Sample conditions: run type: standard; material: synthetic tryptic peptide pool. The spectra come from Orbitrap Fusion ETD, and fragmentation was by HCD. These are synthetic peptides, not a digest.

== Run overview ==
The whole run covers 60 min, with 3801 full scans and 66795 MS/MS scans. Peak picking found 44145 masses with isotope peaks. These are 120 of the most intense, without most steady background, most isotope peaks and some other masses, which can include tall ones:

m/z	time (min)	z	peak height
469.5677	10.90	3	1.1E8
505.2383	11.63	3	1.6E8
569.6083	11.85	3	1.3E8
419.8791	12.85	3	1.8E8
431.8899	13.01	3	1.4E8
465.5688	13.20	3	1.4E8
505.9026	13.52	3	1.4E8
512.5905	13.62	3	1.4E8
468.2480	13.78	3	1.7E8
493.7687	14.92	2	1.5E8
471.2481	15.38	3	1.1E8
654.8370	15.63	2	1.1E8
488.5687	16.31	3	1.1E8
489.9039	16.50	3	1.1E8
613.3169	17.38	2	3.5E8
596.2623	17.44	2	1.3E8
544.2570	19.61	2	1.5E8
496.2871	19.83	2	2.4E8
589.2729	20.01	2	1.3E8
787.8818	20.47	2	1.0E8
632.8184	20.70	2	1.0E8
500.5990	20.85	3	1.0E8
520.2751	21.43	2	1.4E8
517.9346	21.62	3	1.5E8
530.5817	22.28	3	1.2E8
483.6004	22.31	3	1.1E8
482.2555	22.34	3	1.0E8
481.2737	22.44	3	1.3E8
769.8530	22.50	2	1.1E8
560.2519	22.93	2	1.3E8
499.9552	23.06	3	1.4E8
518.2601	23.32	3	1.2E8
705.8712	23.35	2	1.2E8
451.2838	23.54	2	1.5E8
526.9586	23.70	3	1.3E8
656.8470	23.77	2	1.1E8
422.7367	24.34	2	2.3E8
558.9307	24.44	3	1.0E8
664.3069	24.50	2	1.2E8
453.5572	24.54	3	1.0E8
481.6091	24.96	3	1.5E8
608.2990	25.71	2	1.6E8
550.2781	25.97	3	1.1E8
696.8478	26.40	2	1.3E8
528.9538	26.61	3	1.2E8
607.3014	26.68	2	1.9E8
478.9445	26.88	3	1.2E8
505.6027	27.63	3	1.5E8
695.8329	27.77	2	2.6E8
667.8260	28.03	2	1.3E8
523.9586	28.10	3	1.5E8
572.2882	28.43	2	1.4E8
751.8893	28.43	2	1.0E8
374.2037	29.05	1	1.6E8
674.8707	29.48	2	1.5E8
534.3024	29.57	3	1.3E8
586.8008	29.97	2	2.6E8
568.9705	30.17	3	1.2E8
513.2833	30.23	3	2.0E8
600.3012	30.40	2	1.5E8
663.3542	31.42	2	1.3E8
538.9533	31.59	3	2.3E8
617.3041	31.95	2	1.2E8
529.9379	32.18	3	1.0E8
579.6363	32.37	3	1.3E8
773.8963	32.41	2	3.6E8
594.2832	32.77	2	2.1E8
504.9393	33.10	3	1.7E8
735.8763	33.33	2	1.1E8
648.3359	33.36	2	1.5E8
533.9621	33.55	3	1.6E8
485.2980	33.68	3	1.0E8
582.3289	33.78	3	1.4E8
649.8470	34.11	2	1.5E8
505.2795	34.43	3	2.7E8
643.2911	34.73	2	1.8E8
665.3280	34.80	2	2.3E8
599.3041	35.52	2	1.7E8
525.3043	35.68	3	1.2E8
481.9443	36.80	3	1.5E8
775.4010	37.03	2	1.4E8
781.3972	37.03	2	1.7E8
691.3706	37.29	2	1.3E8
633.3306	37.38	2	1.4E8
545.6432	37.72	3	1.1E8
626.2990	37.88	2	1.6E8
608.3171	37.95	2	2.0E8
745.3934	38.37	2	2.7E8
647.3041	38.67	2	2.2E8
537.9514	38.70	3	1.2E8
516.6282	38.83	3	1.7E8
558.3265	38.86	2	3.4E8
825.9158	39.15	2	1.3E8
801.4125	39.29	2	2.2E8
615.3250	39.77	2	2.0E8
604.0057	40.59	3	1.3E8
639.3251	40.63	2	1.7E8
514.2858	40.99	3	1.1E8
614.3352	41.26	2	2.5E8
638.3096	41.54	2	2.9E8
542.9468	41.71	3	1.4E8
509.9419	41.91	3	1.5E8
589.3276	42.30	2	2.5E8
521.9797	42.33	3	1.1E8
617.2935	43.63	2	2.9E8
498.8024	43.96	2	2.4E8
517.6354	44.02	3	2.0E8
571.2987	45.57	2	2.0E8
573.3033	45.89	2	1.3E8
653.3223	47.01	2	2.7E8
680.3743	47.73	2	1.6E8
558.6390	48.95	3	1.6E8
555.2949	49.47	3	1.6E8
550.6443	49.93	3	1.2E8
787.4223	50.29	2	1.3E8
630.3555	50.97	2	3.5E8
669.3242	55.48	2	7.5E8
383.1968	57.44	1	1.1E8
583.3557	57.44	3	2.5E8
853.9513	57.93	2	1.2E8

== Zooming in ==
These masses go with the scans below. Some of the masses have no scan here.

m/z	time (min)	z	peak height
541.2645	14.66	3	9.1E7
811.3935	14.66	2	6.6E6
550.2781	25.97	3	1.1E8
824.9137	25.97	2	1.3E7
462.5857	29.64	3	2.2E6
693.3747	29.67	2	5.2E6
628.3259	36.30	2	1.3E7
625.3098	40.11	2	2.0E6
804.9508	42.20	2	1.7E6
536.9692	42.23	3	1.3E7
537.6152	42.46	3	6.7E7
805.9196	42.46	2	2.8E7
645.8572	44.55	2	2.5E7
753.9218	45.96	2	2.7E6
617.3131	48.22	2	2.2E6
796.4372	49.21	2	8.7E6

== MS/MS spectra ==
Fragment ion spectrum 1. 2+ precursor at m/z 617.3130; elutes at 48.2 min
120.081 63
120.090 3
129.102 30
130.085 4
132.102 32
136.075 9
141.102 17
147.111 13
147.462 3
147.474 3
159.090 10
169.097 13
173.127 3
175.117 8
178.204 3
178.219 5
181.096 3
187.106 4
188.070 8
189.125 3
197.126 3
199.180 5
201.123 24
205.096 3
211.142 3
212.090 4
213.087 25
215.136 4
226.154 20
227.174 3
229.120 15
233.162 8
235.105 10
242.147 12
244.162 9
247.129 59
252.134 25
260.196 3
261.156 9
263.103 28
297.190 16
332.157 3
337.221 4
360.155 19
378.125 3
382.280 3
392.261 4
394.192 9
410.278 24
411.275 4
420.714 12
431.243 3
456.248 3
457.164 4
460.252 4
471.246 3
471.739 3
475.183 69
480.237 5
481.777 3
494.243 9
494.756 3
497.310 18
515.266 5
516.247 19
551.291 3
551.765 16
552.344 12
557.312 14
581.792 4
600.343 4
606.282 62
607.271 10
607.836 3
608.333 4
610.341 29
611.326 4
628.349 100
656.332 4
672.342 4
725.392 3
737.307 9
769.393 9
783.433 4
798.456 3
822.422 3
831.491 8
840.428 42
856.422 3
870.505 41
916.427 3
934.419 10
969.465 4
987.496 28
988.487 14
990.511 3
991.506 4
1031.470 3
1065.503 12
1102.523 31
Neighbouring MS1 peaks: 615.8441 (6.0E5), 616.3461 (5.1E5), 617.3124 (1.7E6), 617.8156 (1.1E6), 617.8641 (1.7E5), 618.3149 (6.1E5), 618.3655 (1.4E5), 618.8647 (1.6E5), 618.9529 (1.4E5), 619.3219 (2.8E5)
Leading candidate: APKISMPDFDL, 0.99
Matched peaks: 120.081 = imm(F) | 132.102 = y1 | 141.102 = a2 | 169.097 = b2 | 173.127 = IS-CO internal | 201.123 = IS internal | 213.087 = PD internal | 226.154 = PK internal | 229.120 = y2-H2O | 235.105 = DF-CO internal | 247.129 = y2 | 263.103 = DF internal | 297.190 = b3 | 360.155 = PDF internal | 378.125 = DFD internal | 382.280 = a4 | 392.261 = b4-H2O | 394.192 = y3 | 410.278 = b4 | 411.275 = b4 isotope | 420.714 = b8(2+) | 460.252 = KISM internal | 475.183 = PDFD internal | 494.243 = b9(2+) | 497.310 = b5 | 551.765 = b10(2+) | 557.312 = PKISM internal | 581.792 = y10(2+) | 606.282 = y5 | 610.341 = b6-H2O | 611.326 = b6-NH3 | 628.349 = b6 | 725.392 = b7 | 737.307 = y6 | 822.422 = b8-H2O | 840.428 = b8 | 969.465 = b9-H2O | 987.496 = b9 | 988.487 = b9 isotope | 1065.503 = y9 | 1102.523 = b10

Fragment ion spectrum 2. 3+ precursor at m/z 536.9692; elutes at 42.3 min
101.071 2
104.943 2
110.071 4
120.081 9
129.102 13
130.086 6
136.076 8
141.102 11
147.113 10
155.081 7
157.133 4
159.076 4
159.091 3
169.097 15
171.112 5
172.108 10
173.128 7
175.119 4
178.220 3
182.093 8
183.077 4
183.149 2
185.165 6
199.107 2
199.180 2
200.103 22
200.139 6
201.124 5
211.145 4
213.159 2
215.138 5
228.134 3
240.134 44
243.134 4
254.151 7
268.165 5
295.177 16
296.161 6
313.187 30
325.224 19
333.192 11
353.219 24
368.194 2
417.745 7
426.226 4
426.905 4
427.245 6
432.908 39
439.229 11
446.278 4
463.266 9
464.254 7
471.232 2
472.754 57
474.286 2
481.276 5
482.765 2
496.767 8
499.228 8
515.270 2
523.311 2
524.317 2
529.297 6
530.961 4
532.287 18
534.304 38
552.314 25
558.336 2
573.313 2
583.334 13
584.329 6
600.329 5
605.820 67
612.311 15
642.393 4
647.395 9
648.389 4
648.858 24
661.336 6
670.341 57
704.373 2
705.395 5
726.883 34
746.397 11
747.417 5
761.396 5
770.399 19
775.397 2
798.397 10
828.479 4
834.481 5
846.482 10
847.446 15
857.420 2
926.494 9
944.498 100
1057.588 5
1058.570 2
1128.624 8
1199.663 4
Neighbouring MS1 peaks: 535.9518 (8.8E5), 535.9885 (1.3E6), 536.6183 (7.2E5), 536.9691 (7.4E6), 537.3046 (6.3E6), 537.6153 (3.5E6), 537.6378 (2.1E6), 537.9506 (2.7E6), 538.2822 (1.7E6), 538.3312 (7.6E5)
Leading candidate: QAIPAALPTYHLWK, 0.99
Matched peaks: 101.071 = a1 | 110.071 = imm(H) | 129.102 = y1-H2O | 130.086 = y1-NH3 | 136.076 = imm(Y) | 141.102 = PA-CO internal | 147.113 = y1 | 159.091 = imm(W) | 169.097 = PA internal | 171.112 = PT-CO internal | 172.108 = a2 | 182.093 = b2-H2O | 183.077 = b2-NH3 | 183.149 = IP-CO internal | 199.107 = PT internal | 200.103 = b2 | 211.145 = IP internal | 240.134 = PAA internal | 295.177 = b3-H2O | 296.161 = b3-NH3 | 313.187 = b3 | 333.192 = y2 | 353.219 = AIPA internal | 432.908 = y11(3+) | 446.278 = y3 | 463.266 = b5-H2O | 464.254 = b5-NH3 | 472.754 = y7(2+) | 481.276 = b5 | 499.228 = PTYH internal | 524.317 = a6 | 529.297 = y8(2+) | 530.961 = precursor-H2O(3+) | 534.304 = b6-H2O | 552.314 = b6 | 573.313 = b11-H2O(2+) | 583.334 = y4 | 584.329 = y4 isotope | 600.329 = y10(2+) | 612.311 = PTYHL internal | 647.395 = b7-H2O | 648.389 = b7-H2O isotope | 648.858 = y11(2+) | 705.395 = y12(2+) | 746.397 = y5 | 798.397 = PTYHLW internal | 846.482 = b9-NH3 | 847.446 = y6 | 926.494 = y7-H2O | 944.498 = y7 | 1057.588 = y8 | 1128.624 = y9 | 1199.663 = y10

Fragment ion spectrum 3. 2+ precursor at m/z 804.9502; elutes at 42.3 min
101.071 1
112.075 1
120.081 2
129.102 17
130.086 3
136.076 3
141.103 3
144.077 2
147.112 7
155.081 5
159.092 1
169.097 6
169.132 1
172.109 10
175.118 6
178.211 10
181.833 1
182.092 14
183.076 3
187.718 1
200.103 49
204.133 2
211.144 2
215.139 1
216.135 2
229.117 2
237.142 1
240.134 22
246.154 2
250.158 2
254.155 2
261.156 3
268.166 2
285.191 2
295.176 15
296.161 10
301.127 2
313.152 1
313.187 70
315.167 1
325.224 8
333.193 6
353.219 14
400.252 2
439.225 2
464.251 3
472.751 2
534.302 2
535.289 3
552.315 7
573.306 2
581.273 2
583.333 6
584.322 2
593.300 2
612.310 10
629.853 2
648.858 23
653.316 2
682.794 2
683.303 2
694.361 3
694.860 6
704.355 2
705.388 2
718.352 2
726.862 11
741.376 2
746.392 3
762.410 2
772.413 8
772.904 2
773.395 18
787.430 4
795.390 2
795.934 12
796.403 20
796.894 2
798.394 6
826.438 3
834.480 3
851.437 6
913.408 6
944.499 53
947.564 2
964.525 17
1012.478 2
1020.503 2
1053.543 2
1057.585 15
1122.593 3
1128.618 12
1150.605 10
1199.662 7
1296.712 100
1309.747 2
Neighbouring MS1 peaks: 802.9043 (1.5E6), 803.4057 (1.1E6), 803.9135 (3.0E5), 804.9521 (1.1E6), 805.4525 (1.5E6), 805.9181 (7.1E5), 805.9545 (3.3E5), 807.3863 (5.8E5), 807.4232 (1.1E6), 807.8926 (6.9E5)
The same neutral mass as scan 2, in a different charge state and at about the same time. Recurring here: that scan's y4, y5, y7, y7(2+), y8, y9, y10 and y11(2+).
Leading candidate: QAIPAALPTYHLWK, 0.99
Matched peaks: 101.071 = a1 | 129.102 = y1-H2O | 130.086 = y1-NH3 | 136.076 = imm(Y) | 141.103 = PA-CO internal | 147.112 = y1 | 159.092 = imm(W) | 169.097 = PA internal | 172.109 = a2 | 182.092 = b2-H2O | 183.076 = b2-NH3 | 200.103 = b2 | 211.144 = IP internal | 240.134 = PAA internal | 285.191 = a3 | 295.176 = b3-H2O | 296.161 = b3-NH3 | 301.127 = YH internal | 313.187 = b3 | 333.193 = y2 | 353.219 = AIPA internal | 464.251 = b5-NH3 | 472.751 = y7(2+) | 534.302 = b6-H2O | 535.289 = b6-NH3 | 552.315 = b6 | 573.306 = b11-H2O(2+) | 583.333 = y4 | 612.310 = PTYHL internal | 629.853 = b12-H2O(2+) | 648.858 = y11(2+) | 746.392 = y5 | 795.934 = precursor-H2O(2+) | 798.394 = PTYHLW internal | 944.499 = y7 | 1057.585 = y8 | 1128.618 = y9 | 1199.662 = y10 | 1296.712 = y11

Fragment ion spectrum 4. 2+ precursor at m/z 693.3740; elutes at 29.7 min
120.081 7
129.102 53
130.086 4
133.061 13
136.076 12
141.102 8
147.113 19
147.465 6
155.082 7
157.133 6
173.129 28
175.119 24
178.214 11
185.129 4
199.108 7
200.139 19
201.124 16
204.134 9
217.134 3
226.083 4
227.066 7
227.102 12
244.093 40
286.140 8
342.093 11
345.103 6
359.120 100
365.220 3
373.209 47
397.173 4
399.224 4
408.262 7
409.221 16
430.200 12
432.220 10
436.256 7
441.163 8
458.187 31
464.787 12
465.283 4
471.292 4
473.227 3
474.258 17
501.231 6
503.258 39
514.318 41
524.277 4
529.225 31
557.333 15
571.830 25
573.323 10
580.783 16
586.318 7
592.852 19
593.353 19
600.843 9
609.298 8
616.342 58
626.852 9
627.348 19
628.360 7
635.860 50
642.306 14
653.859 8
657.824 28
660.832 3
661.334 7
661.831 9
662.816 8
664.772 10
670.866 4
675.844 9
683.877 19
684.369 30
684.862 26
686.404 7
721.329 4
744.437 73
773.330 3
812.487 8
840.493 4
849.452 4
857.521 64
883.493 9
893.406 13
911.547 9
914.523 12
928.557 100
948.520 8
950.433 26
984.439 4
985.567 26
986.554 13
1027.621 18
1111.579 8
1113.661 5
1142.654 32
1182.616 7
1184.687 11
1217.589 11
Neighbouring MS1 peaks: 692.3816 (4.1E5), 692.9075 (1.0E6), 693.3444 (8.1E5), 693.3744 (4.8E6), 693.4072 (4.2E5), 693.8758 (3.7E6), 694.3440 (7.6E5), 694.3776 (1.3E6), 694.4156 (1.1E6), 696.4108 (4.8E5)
Leading candidate: DQDVALKLAQER, 0.99
Matched peaks: 157.133 = AL-CO internal | 175.119 = y1 | 185.129 = AL internal | 226.083 = b2-H2O | 227.066 = b2-NH3 | 244.093 = b2 | 286.140 = DVA internal | 342.093 = b3-NH3 | 359.120 = b3 | 399.224 = DVAL internal | 430.200 = a4 | 432.220 = y3 | 441.163 = b4-NH3 | 458.187 = b4 | 464.787 = y8(2+) | 465.283 = y8(2+) isotope | 501.231 = a5 | 503.258 = y4 | 514.318 = y9(2+) | 529.225 = b5 | 571.830 = y10(2+) | 616.342 = y5 | 626.852 = y11-H2O(2+) | 627.348 = y11-NH3(2+) | 635.860 = y11(2+) | 642.306 = b6 | 684.369 = precursor-H2O(2+) | 684.862 = precursor-NH3(2+) | 744.437 = y6 | 840.493 = y7-NH3 | 857.521 = y7 | 883.493 = b8 | 928.557 = y8 | 1027.621 = y9 | 1142.654 = y10

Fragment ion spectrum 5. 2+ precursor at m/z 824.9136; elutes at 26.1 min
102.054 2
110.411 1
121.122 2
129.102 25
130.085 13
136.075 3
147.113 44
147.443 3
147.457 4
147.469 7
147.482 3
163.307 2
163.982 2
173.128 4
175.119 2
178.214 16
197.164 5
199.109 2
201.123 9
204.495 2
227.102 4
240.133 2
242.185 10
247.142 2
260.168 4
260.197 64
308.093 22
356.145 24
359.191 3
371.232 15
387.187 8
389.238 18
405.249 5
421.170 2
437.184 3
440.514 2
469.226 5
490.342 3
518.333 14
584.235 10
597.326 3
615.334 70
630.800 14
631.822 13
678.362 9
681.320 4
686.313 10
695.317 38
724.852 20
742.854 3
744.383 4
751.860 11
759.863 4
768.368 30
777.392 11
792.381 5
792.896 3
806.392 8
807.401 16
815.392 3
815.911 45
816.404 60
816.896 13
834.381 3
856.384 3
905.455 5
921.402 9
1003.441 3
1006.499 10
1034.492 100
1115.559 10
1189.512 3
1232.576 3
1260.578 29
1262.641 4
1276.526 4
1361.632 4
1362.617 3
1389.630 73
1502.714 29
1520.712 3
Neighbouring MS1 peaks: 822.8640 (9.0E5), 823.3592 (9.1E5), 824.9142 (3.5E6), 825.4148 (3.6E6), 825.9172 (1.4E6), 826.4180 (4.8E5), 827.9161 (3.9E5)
Leading candidate: LSGEFSRQEPEELK, 0.99
Matched peaks: 102.054 = imm(E) | 129.102 = y1-H2O | 130.085 = y1-NH3 | 147.113 = y1 | 173.128 = a2 | 199.109 = EP-CO internal | 201.123 = b2 | 227.102 = EP internal | 240.133 = b3-H2O | 242.185 = y2-H2O | 260.197 = y2 | 356.145 = EPE internal | 359.191 = a4 | 371.232 = y3-H2O | 387.187 = b4 | 389.238 = y3 | 421.170 = SGEF internal | 469.226 = PEEL internal | 597.326 = y5-H2O | 615.334 = y5 | 630.800 = b11(2+) | 631.822 = y10(2+) | 686.313 = b12-H2O(2+) | 695.317 = b12(2+) | 724.852 = y12(2+) | 742.854 = b13-H2O(2+) | 744.383 = y6 | 751.860 = b13(2+) | 759.863 = y13-NH3(2+) | 768.368 = y13(2+) | 777.392 = b7 | 815.911 = precursor-H2O(2+) | 816.404 = precursor-NH3(2+) | 816.896 = precursor-NH3(2+) isotope | 905.455 = b8 | 1006.499 = a9 | 1034.492 = b9 | 1115.559 = y9 | 1232.576 = a11 | 1260.578 = b11 | 1262.641 = y10 | 1361.632 = a12 | 1362.617 = a12 isotope | 1389.630 = b12 | 1502.714 = b13

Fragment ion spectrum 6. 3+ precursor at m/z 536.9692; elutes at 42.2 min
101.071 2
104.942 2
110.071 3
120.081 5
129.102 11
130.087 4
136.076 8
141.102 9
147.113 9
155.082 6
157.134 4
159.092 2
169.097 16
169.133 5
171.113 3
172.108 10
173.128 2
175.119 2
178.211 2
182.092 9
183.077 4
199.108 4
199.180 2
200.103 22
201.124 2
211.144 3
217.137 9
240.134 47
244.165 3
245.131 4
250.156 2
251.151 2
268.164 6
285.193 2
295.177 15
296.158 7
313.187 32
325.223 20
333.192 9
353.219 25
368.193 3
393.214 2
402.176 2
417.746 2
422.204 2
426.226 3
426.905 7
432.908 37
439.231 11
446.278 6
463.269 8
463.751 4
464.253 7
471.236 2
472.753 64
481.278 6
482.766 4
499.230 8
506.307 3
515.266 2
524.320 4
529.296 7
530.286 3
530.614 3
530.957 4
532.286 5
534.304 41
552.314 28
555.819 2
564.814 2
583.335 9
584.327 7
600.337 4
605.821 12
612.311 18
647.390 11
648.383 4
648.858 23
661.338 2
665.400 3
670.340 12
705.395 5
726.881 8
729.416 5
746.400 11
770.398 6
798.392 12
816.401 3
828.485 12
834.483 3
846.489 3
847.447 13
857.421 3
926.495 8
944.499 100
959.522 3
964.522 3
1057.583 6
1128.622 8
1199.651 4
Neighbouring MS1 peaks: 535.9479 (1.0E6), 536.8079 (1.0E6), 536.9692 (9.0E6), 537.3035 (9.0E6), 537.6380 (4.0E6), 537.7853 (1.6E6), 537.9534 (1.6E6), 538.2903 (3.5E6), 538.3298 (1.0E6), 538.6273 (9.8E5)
The same precursor as scan 2 and at about the same time. Recurring here: that scan's y8, y8(2+), y9, y10, y10(2+), y11(2+), y11(3+) and y12(2+).
Leading candidate: QAIPAALPTYHLWK, 0.99
Matched peaks: 101.071 = a1 | 110.071 = imm(H) | 129.102 = y1-H2O | 130.087 = y1-NH3 | 136.076 = imm(Y) | 141.102 = PA-CO internal | 147.113 = y1 | 159.092 = imm(W) | 169.097 = PA internal | 171.113 = PT-CO internal | 172.108 = a2 | 182.092 = b2-H2O | 183.077 = b2-NH3 | 199.108 = PT internal | 200.103 = b2 | 211.144 = IP internal | 240.134 = PAA internal | 251.151 = HL internal | 285.193 = a3 | 295.177 = b3-H2O | 296.158 = b3-NH3 | 313.187 = b3 | 333.192 = y2 | 353.219 = AIPA internal | 393.214 = b4-NH3 | 402.176 = TYH internal | 432.908 = y11(3+) | 446.278 = y3 | 463.269 = b5-H2O | 463.751 = y7-H2O(2+) | 464.253 = b5-NH3 | 472.753 = y7(2+) | 481.278 = b5 | 499.230 = PTYH internal | 515.266 = TYHL internal | 524.320 = a6 | 529.296 = y8(2+) | 534.304 = b6-H2O | 552.314 = b6 | 564.814 = y9(2+) | 583.335 = y4 | 600.337 = y10(2+) | 612.311 = PTYHL internal | 647.390 = b7-H2O | 648.383 = b7-H2O isotope | 648.858 = y11(2+) | 665.400 = b7 | 705.395 = y12(2+) | 746.400 = y5 | 798.392 = PTYHLW internal | 847.447 = y6 | 926.495 = y7-H2O | 944.499 = y7 | 1057.583 = y8 | 1128.622 = y9 | 1199.651 = y10

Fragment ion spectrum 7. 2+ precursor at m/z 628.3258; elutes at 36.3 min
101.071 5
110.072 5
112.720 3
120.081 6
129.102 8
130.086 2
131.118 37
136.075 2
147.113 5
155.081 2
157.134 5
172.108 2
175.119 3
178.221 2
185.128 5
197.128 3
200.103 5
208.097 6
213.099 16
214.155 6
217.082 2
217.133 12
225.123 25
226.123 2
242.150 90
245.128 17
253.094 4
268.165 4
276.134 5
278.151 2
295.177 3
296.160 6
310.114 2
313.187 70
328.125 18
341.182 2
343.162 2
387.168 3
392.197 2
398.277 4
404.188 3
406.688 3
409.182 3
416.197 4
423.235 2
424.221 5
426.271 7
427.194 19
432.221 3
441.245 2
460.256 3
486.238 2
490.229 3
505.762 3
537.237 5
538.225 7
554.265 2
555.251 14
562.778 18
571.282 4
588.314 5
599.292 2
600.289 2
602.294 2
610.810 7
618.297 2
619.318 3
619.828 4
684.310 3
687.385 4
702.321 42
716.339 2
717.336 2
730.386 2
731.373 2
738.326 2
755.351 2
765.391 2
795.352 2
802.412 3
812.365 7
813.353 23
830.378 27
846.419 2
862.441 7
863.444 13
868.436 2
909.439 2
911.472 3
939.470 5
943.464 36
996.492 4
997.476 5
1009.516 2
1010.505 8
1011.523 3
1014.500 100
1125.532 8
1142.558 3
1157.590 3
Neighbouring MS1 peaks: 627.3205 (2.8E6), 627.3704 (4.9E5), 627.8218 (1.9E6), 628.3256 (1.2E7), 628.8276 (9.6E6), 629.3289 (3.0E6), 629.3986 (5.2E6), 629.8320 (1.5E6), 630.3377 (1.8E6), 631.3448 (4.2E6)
Leading candidate: LQALQFQVDHG, 0.99
Matched peaks: 101.071 = imm(Q) | 110.072 = imm(H) | 120.081 = imm(F) | 157.134 = AL-CO internal | 172.108 = QA-CO internal | 185.128 = AL internal | 200.103 = QA internal | 213.099 = y2 | 214.155 = a2 | 225.123 = b2-NH3 | 226.123 = b2-NH3 isotope | 242.150 = b2 | 253.094 = DH internal | 276.134 = QF internal | 295.177 = b3-H2O | 296.160 = b3-NH3 | 310.114 = y3-H2O | 313.187 = b3 | 328.125 = y3 | 343.162 = QVD internal | 398.277 = a4 | 404.188 = QFQ internal | 406.688 = y7-H2O(2+) | 409.182 = y4-H2O | 426.271 = b4 | 427.194 = y4 | 441.245 = QALQ internal | 460.256 = ALQF internal | 490.229 = FQVD internal | 537.237 = y5-H2O | 538.225 = y5-NH3 | 555.251 = y5 | 562.778 = y10-H2O(2+) | 619.318 = precursor-H2O(2+) | 684.310 = y6-H2O | 702.321 = y6 | 812.365 = y7-H2O | 813.353 = y7-NH3 | 830.378 = y7 | 943.464 = y8 | 996.492 = y9-H2O | 997.476 = y9-NH3 | 1014.500 = y9 | 1125.532 = y10-NH3 | 1142.558 = y10

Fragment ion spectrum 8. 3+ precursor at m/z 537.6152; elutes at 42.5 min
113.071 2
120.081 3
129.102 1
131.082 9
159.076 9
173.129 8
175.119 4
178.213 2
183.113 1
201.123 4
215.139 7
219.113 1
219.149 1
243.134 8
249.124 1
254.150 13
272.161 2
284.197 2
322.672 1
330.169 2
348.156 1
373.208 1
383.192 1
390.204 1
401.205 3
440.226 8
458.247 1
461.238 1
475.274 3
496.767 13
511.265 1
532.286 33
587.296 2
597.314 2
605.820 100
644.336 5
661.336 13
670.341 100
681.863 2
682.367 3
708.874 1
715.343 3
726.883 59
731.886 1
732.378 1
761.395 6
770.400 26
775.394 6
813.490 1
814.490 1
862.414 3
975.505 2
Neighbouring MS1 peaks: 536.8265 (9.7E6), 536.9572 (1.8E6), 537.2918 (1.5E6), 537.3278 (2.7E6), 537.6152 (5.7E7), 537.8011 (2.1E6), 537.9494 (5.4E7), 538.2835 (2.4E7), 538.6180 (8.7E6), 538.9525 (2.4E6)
Leading candidate: ASLEFALFQEGSRR, 0.99
Matched peaks: 120.081 = imm(F) | 131.082 = a2 | 159.076 = b2 | 173.129 = SL-CO internal | 175.119 = y1 | 183.113 = SL-H2O internal | 201.123 = SL internal | 215.139 = LE-CO internal | 219.113 = FA internal | 243.134 = LE internal | 254.150 = b3-H2O | 272.161 = b3 | 330.169 = SLE internal | 348.156 = EFA internal | 373.208 = a4 | 383.192 = b4-H2O | 390.204 = LEF internal | 401.205 = b4 | 440.226 = y7(2+) | 458.247 = y4-NH3 | 461.238 = LEFA internal | 475.274 = y4 | 496.767 = y8(2+) | 532.286 = y9(2+) | 587.296 = y5-NH3 | 605.820 = y10(2+) | 661.336 = y11-H2O(2+) | 670.341 = y11(2+) | 715.343 = y6-NH3 | 726.883 = y12(2+) | 761.395 = y13-H2O(2+) | 770.400 = y13(2+) | 862.414 = y7-NH3 | 975.505 = y8-NH3

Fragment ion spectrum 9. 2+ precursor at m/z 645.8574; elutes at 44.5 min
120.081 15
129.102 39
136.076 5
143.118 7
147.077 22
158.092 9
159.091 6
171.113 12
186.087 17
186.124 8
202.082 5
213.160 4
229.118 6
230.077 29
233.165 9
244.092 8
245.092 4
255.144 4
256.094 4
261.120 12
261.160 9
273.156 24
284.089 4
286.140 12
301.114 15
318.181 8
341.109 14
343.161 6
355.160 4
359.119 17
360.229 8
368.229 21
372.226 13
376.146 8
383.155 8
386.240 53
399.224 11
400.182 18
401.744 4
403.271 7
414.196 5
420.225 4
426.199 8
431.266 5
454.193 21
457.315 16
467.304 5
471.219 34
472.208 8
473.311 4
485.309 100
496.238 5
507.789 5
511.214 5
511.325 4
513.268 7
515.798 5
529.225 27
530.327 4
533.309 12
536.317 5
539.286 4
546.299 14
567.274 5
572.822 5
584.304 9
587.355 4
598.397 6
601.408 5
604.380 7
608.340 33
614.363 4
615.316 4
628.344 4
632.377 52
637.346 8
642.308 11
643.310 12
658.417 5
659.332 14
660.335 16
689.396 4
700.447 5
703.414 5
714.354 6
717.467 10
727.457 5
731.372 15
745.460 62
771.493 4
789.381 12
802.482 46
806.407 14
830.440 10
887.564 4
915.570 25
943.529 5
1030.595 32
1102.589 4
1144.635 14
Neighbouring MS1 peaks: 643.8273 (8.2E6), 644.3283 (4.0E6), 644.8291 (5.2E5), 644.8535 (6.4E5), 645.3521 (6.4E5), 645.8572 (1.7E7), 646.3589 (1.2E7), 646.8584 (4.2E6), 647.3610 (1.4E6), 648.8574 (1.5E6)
Leading candidate: SGKLVFLGLDNAG, 0.99
Matched peaks: 120.081 = imm(F) | 143.118 = LG-CO internal | 147.077 = y2 | 158.092 = NA-CO internal | 171.113 = LG internal | 186.087 = NA internal | 186.124 = GK internal | 202.082 = DN-CO internal | 213.160 = LV internal | 229.118 = LD internal | 230.077 = DN internal | 233.165 = FL-CO internal | 244.092 = y3-NH3 | 255.144 = b3-H2O | 261.120 = y3 | 261.160 = FL internal | 273.156 = b3 | 286.140 = GLD internal | 301.114 = DNA internal | 318.181 = FLG internal | 343.161 = LDN internal | 359.119 = y4-NH3 | 360.229 = LVF internal | 368.229 = b4-H2O | 376.146 = y4 | 386.240 = b4 | 399.224 = LGLD internal | 400.182 = GLDN internal | 401.744 = b8(2+) | 414.196 = LDNA internal | 431.266 = FLGL internal | 457.315 = a5 | 471.219 = y5-H2O | 472.208 = y5-NH3 | 473.311 = LVFL internal | 485.309 = b5 | 515.798 = b10(2+) | 529.225 = y6-NH3 | 572.822 = b11(2+) | 604.380 = a6 | 608.340 = b12(2+) | 614.363 = b6-H2O | 632.377 = b6 | 637.346 = precursor-NH3(2+) | 642.308 = y7-NH3 | 659.332 = y7 | 717.467 = a7 | 727.457 = b7-H2O | 745.460 = b7 | 789.381 = y8-NH3 | 802.482 = b8 | 806.407 = y8 | 887.564 = a9 | 915.570 = b9 | 1030.595 = b10 | 1144.635 = b11

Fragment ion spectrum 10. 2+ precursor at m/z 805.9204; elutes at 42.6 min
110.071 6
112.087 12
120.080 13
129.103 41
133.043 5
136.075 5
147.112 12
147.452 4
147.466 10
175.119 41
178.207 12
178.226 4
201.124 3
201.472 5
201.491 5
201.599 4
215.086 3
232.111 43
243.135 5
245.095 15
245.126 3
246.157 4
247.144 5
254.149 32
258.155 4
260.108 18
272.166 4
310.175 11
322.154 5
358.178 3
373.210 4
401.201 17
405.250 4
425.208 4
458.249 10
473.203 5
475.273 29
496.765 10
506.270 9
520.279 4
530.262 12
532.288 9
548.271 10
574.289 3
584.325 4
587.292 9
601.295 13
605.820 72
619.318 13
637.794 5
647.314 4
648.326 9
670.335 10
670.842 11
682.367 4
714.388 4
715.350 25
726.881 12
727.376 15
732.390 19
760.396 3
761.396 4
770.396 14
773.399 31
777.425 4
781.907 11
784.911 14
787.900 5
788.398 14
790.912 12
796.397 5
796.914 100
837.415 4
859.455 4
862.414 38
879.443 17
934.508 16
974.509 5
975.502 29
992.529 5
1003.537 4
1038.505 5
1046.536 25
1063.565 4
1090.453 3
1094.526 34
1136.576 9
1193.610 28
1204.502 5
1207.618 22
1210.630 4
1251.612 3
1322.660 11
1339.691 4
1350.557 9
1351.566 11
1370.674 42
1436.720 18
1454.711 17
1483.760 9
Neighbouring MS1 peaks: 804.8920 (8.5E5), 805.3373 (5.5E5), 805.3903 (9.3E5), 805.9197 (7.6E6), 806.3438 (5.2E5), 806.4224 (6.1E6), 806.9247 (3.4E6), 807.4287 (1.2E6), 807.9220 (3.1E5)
The same neutral mass as scan 8, at another charge and at about the same time. The peaks in common include scan 8's y1, y4, y8(2+), y9(2+), y10(2+), y11(2+), y12(2+) and y13(2+).
Leading candidate: ASLEFALFQEGSRR, 0.99
Matched peaks: 112.087 = imm(R-NH3) | 120.080 = imm(F) | 175.119 = y1 | 201.124 = SL internal | 243.135 = LE internal | 254.149 = b3-H2O | 272.166 = b3 | 373.210 = a4 | 401.201 = b4 | 458.249 = y4-NH3 | 475.273 = y4 | 496.765 = y8(2+) | 520.279 = a5 | 530.262 = b5-H2O | 532.288 = y9(2+) | 548.271 = b5 | 587.292 = y5-NH3 | 601.295 = b6-H2O | 605.820 = y10(2+) | 619.318 = b6 | 670.335 = y11(2+) | 670.842 = y11(2+) isotope | 714.388 = b7-H2O | 715.350 = y6-NH3 | 726.881 = y12(2+) | 727.376 = y12(2+) isotope | 732.390 = b7 | 761.396 = y13-H2O(2+) | 770.396 = y13(2+) | 796.914 = precursor-H2O(2+) | 862.414 = y7-NH3 | 879.443 = b8 | 974.509 = y8-H2O | 975.502 = y8-NH3 | 992.529 = y8 | 1046.536 = y9-NH3 | 1063.565 = y9 | 1136.576 = b10 | 1193.610 = b11 | 1210.630 = y10 | 1322.660 = y11-NH3 | 1339.691 = y11 | 1436.720 = b13

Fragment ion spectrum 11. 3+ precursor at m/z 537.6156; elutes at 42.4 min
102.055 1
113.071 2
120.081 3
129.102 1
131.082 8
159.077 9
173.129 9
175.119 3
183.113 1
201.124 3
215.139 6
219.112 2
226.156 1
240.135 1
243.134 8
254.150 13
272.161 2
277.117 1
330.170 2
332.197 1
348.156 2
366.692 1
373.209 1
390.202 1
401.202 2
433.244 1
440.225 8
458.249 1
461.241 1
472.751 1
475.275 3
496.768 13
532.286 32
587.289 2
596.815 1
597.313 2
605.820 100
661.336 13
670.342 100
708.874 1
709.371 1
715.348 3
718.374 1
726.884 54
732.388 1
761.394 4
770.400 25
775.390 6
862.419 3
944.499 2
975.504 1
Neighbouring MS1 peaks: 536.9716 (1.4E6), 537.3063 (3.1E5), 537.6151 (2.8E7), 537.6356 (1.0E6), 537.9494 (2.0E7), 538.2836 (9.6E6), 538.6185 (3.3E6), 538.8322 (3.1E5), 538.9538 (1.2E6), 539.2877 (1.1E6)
Same precursor as scan 8 and at about the same time. Shared peaks include that scan's y4, y7(2+), y8(2+), y9(2+), y10(2+), y11(2+), y12(2+) and y13(2+).
Leading candidate: ASLEFALFQEGSRR, 0.99
Matched peaks: 102.055 = imm(E) | 120.081 = imm(F) | 131.082 = a2 | 159.077 = b2 | 173.129 = SL-CO internal | 175.119 = y1 | 183.113 = SL-H2O internal | 201.124 = SL internal | 215.139 = LE-CO internal | 219.112 = FA internal | 243.134 = LE internal | 254.150 = b3-H2O | 272.161 = b3 | 277.117 = EF internal | 330.170 = SLE internal | 332.197 = FAL internal | 348.156 = EFA internal | 366.692 = y6(2+) | 373.209 = a4 | 390.202 = LEF internal | 401.202 = b4 | 440.225 = y7(2+) | 458.249 = y4-NH3 | 461.241 = LEFA internal | 475.275 = y4 | 496.768 = y8(2+) | 532.286 = y9(2+) | 587.289 = y5-NH3 | 596.815 = y10-H2O(2+) | 597.313 = y10-NH3(2+) | 605.820 = y10(2+) | 661.336 = y11-H2O(2+) | 670.342 = y11(2+) | 715.348 = y6-NH3 | 718.374 = y12-NH3(2+) | 726.884 = y12(2+) | 732.388 = b7 | 761.394 = y13-H2O(2+) | 770.400 = y13(2+) | 862.419 = y7-NH3 | 975.504 = y8-NH3

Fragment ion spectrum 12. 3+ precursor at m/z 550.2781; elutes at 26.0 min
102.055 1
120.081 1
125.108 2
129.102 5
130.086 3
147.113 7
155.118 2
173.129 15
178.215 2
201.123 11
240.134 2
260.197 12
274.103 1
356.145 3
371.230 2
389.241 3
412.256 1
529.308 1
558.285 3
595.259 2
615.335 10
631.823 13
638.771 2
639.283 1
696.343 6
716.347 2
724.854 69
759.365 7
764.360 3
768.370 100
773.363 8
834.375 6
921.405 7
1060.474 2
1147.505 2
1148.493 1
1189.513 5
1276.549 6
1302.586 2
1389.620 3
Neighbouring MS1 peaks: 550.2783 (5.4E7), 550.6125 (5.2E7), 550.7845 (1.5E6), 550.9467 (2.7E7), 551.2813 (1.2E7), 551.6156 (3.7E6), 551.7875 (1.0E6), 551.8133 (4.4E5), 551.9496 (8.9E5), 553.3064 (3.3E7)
The same neutral mass as scan 5, at another charge and at about the same time. Shared peaks include that scan's b12, y1, y2, y3, y5, y10(2+), y12(2+) and y13(2+).
Leading candidate: LSGEFSRQEPEELK, 0.99
Matched peaks: 102.055 = imm(E) | 120.081 = imm(F) | 129.102 = y1-H2O | 130.086 = y1-NH3 | 147.113 = y1 | 173.129 = a2 | 201.123 = b2 | 240.134 = b3-H2O | 260.197 = y2 | 274.103 = SGE internal | 356.145 = EPE internal | 371.230 = y3-H2O | 389.241 = y3 | 558.285 = y9(2+) | 615.335 = y5 | 631.823 = y10(2+) | 696.343 = y11(2+) | 716.347 = y12-NH3(2+) | 724.854 = y12(2+) | 768.370 = y13(2+) | 1389.620 = b12

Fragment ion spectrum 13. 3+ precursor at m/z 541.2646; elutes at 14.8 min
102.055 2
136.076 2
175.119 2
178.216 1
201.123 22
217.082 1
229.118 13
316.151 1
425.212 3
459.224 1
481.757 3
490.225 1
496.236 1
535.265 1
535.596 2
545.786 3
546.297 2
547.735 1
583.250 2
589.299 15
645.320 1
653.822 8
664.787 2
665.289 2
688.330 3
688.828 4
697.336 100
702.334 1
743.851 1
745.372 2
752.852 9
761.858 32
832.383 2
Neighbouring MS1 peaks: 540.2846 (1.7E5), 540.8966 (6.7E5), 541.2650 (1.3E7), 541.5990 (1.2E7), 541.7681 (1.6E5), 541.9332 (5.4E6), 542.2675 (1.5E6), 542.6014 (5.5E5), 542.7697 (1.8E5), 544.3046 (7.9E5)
Leading candidate: VESESQLSSERSQR, 0.99
Matched peaks: 102.055 = imm(E) | 175.119 = y1 | 201.123 = a2 | 217.082 = ES internal | 229.118 = b2 | 316.151 = b3 | 425.212 = y7(2+) | 481.757 = y8(2+) | 535.265 = precursor-H2O(3+) | 535.596 = precursor-H2O(3+) isotope | 545.786 = y9(2+) | 546.297 = y9(2+) isotope | 589.299 = y10(2+) | 653.822 = y11(2+) | 688.330 = y12-H2O(2+) | 688.828 = y12-NH3(2+) | 697.336 = y12(2+) | 752.852 = y13-H2O(2+) | 761.858 = y13(2+) | 832.383 = y7-NH3

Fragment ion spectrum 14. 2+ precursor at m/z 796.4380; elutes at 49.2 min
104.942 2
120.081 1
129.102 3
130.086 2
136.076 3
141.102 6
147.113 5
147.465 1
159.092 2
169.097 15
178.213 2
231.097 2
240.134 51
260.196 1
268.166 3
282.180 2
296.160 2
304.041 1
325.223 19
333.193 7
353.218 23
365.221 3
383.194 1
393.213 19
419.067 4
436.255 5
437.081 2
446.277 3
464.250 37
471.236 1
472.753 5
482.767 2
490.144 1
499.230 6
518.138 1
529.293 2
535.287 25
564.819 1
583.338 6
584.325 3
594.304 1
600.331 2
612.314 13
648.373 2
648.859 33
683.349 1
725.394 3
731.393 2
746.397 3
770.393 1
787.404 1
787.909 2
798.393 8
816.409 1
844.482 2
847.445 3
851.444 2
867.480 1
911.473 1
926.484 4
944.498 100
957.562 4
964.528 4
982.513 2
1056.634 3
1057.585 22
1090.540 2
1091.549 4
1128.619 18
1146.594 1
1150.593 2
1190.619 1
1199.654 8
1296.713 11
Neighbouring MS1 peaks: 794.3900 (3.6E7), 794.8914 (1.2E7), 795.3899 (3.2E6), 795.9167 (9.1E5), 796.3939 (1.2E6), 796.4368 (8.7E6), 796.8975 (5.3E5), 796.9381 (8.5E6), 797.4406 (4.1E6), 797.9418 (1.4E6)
Against scan 2, the neutral mass is about 17.02 Da lighter. Shared peaks include that scan's y7, y7(2+), y8, y8(2+), y9, y10, y10(2+) and y11(2+). Moved by the same mass: scan 2's b3 to 296.160, b5 to 464.250, b6 to 535.287.
Leading candidate: (pyro)-QAIPAALPTYHLWK, 0.99
Matched peaks: 129.102 = y1-H2O | 130.086 = y1-NH3 | 136.076 = imm(Y) | 141.102 = PA-CO internal | 147.113 = y1 | 159.092 = imm(W) | 169.097 = PA internal | 240.134 = PAA internal | 268.166 = a3 | 282.180 = AIP internal | 296.160 = b3 | 333.193 = y2 | 353.218 = AIPA internal | 365.221 = a4 | 393.213 = b4 | 436.255 = a5 | 446.277 = y3 | 464.250 = b5 | 472.753 = y7(2+) | 499.230 = PTYH internal | 529.293 = y8(2+) | 535.287 = b6 | 564.819 = y9(2+) | 583.338 = y4 | 600.331 = y10(2+) | 612.314 = PTYHL internal | 648.373 = b7 | 648.859 = y11(2+) | 746.397 = y5 | 798.393 = PTYHLW internal | 847.445 = y6 | 926.484 = y7-H2O | 944.498 = y7 | 1057.585 = y8 | 1128.619 = y9 | 1146.594 = b11 | 1199.654 = y10 | 1296.713 = y11

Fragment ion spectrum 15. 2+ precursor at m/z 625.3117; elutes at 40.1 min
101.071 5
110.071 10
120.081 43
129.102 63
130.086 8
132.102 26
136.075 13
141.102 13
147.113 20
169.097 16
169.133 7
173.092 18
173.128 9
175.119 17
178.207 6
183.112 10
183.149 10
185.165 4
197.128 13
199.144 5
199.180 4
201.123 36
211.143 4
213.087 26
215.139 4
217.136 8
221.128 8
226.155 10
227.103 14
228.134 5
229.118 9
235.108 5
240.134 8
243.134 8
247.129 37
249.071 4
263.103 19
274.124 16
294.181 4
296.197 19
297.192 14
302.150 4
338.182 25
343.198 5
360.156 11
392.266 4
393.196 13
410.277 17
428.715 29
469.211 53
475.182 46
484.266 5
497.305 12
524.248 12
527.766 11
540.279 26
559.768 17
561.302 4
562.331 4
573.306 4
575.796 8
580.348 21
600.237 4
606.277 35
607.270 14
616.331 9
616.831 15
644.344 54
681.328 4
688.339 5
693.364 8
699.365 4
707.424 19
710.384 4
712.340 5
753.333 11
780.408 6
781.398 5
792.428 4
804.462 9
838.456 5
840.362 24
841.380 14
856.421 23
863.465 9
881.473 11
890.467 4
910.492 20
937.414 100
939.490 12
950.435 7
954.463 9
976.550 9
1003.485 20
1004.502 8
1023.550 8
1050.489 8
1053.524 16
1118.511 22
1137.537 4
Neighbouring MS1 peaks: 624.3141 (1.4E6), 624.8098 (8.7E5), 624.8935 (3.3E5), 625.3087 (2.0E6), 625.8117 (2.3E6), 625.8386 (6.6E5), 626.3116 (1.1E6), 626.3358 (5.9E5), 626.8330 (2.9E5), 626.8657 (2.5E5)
Against scan 1, this peptide measures about 16.00 Da heavier. Shared peaks include scan 1's b2, b3, b4, b5, y1, y2 and y5. Moved by the same mass, divided by the ion's charge: that scan's b6 to 644.344, b8 to 856.421, b8(2+) to 428.715, b9 to 1003.485, b10 to 1118.511.
Leading candidate: APKISM(ox)PDFDL, 0.99
Matched peaks: 120.081 = imm(F) | 132.102 = y1 | 141.102 = a2 | 169.097 = b2 | 229.118 = y2-H2O | 247.129 = y2 | 297.192 = b3 | 360.156 = PDF internal | 392.266 = b4-H2O | 410.277 = b4 | 428.715 = b8(2+) | 475.182 = PDFD internal | 497.305 = b5 | 559.768 = b10(2+) | 573.306 = PKISM(ox) internal | 580.348 = b6-CH4SO | 606.277 = y5 | 607.270 = y5 isotope | 644.344 = b6 | 792.428 = b8-CH4SO | 856.421 = b8 | 939.490 = b9-CH4SO | 1003.485 = b9 | 1004.502 = b9 isotope | 1118.511 = b10

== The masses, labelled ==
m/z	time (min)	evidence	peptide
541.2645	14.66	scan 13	VESESQLSSERSQR
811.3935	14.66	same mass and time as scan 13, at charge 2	VESESQLSSERSQR
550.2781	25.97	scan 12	LSGEFSRQEPEELK
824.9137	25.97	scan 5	LSGEFSRQEPEELK
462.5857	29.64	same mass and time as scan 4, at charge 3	DQDVALKLAQER
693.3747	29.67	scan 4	DQDVALKLAQER
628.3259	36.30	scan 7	LQALQFQVDHG
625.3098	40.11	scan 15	APKISM(ox)PDFDL
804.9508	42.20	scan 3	QAIPAALPTYHLWK
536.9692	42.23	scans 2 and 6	QAIPAALPTYHLWK
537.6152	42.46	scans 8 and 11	ASLEFALFQEGSRR
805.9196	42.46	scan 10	ASLEFALFQEGSRR
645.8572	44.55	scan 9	SGKLVFLGLDNAG
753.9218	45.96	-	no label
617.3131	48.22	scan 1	APKISMPDFDL
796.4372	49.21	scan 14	(pyro)-QAIPAALPTYHLWK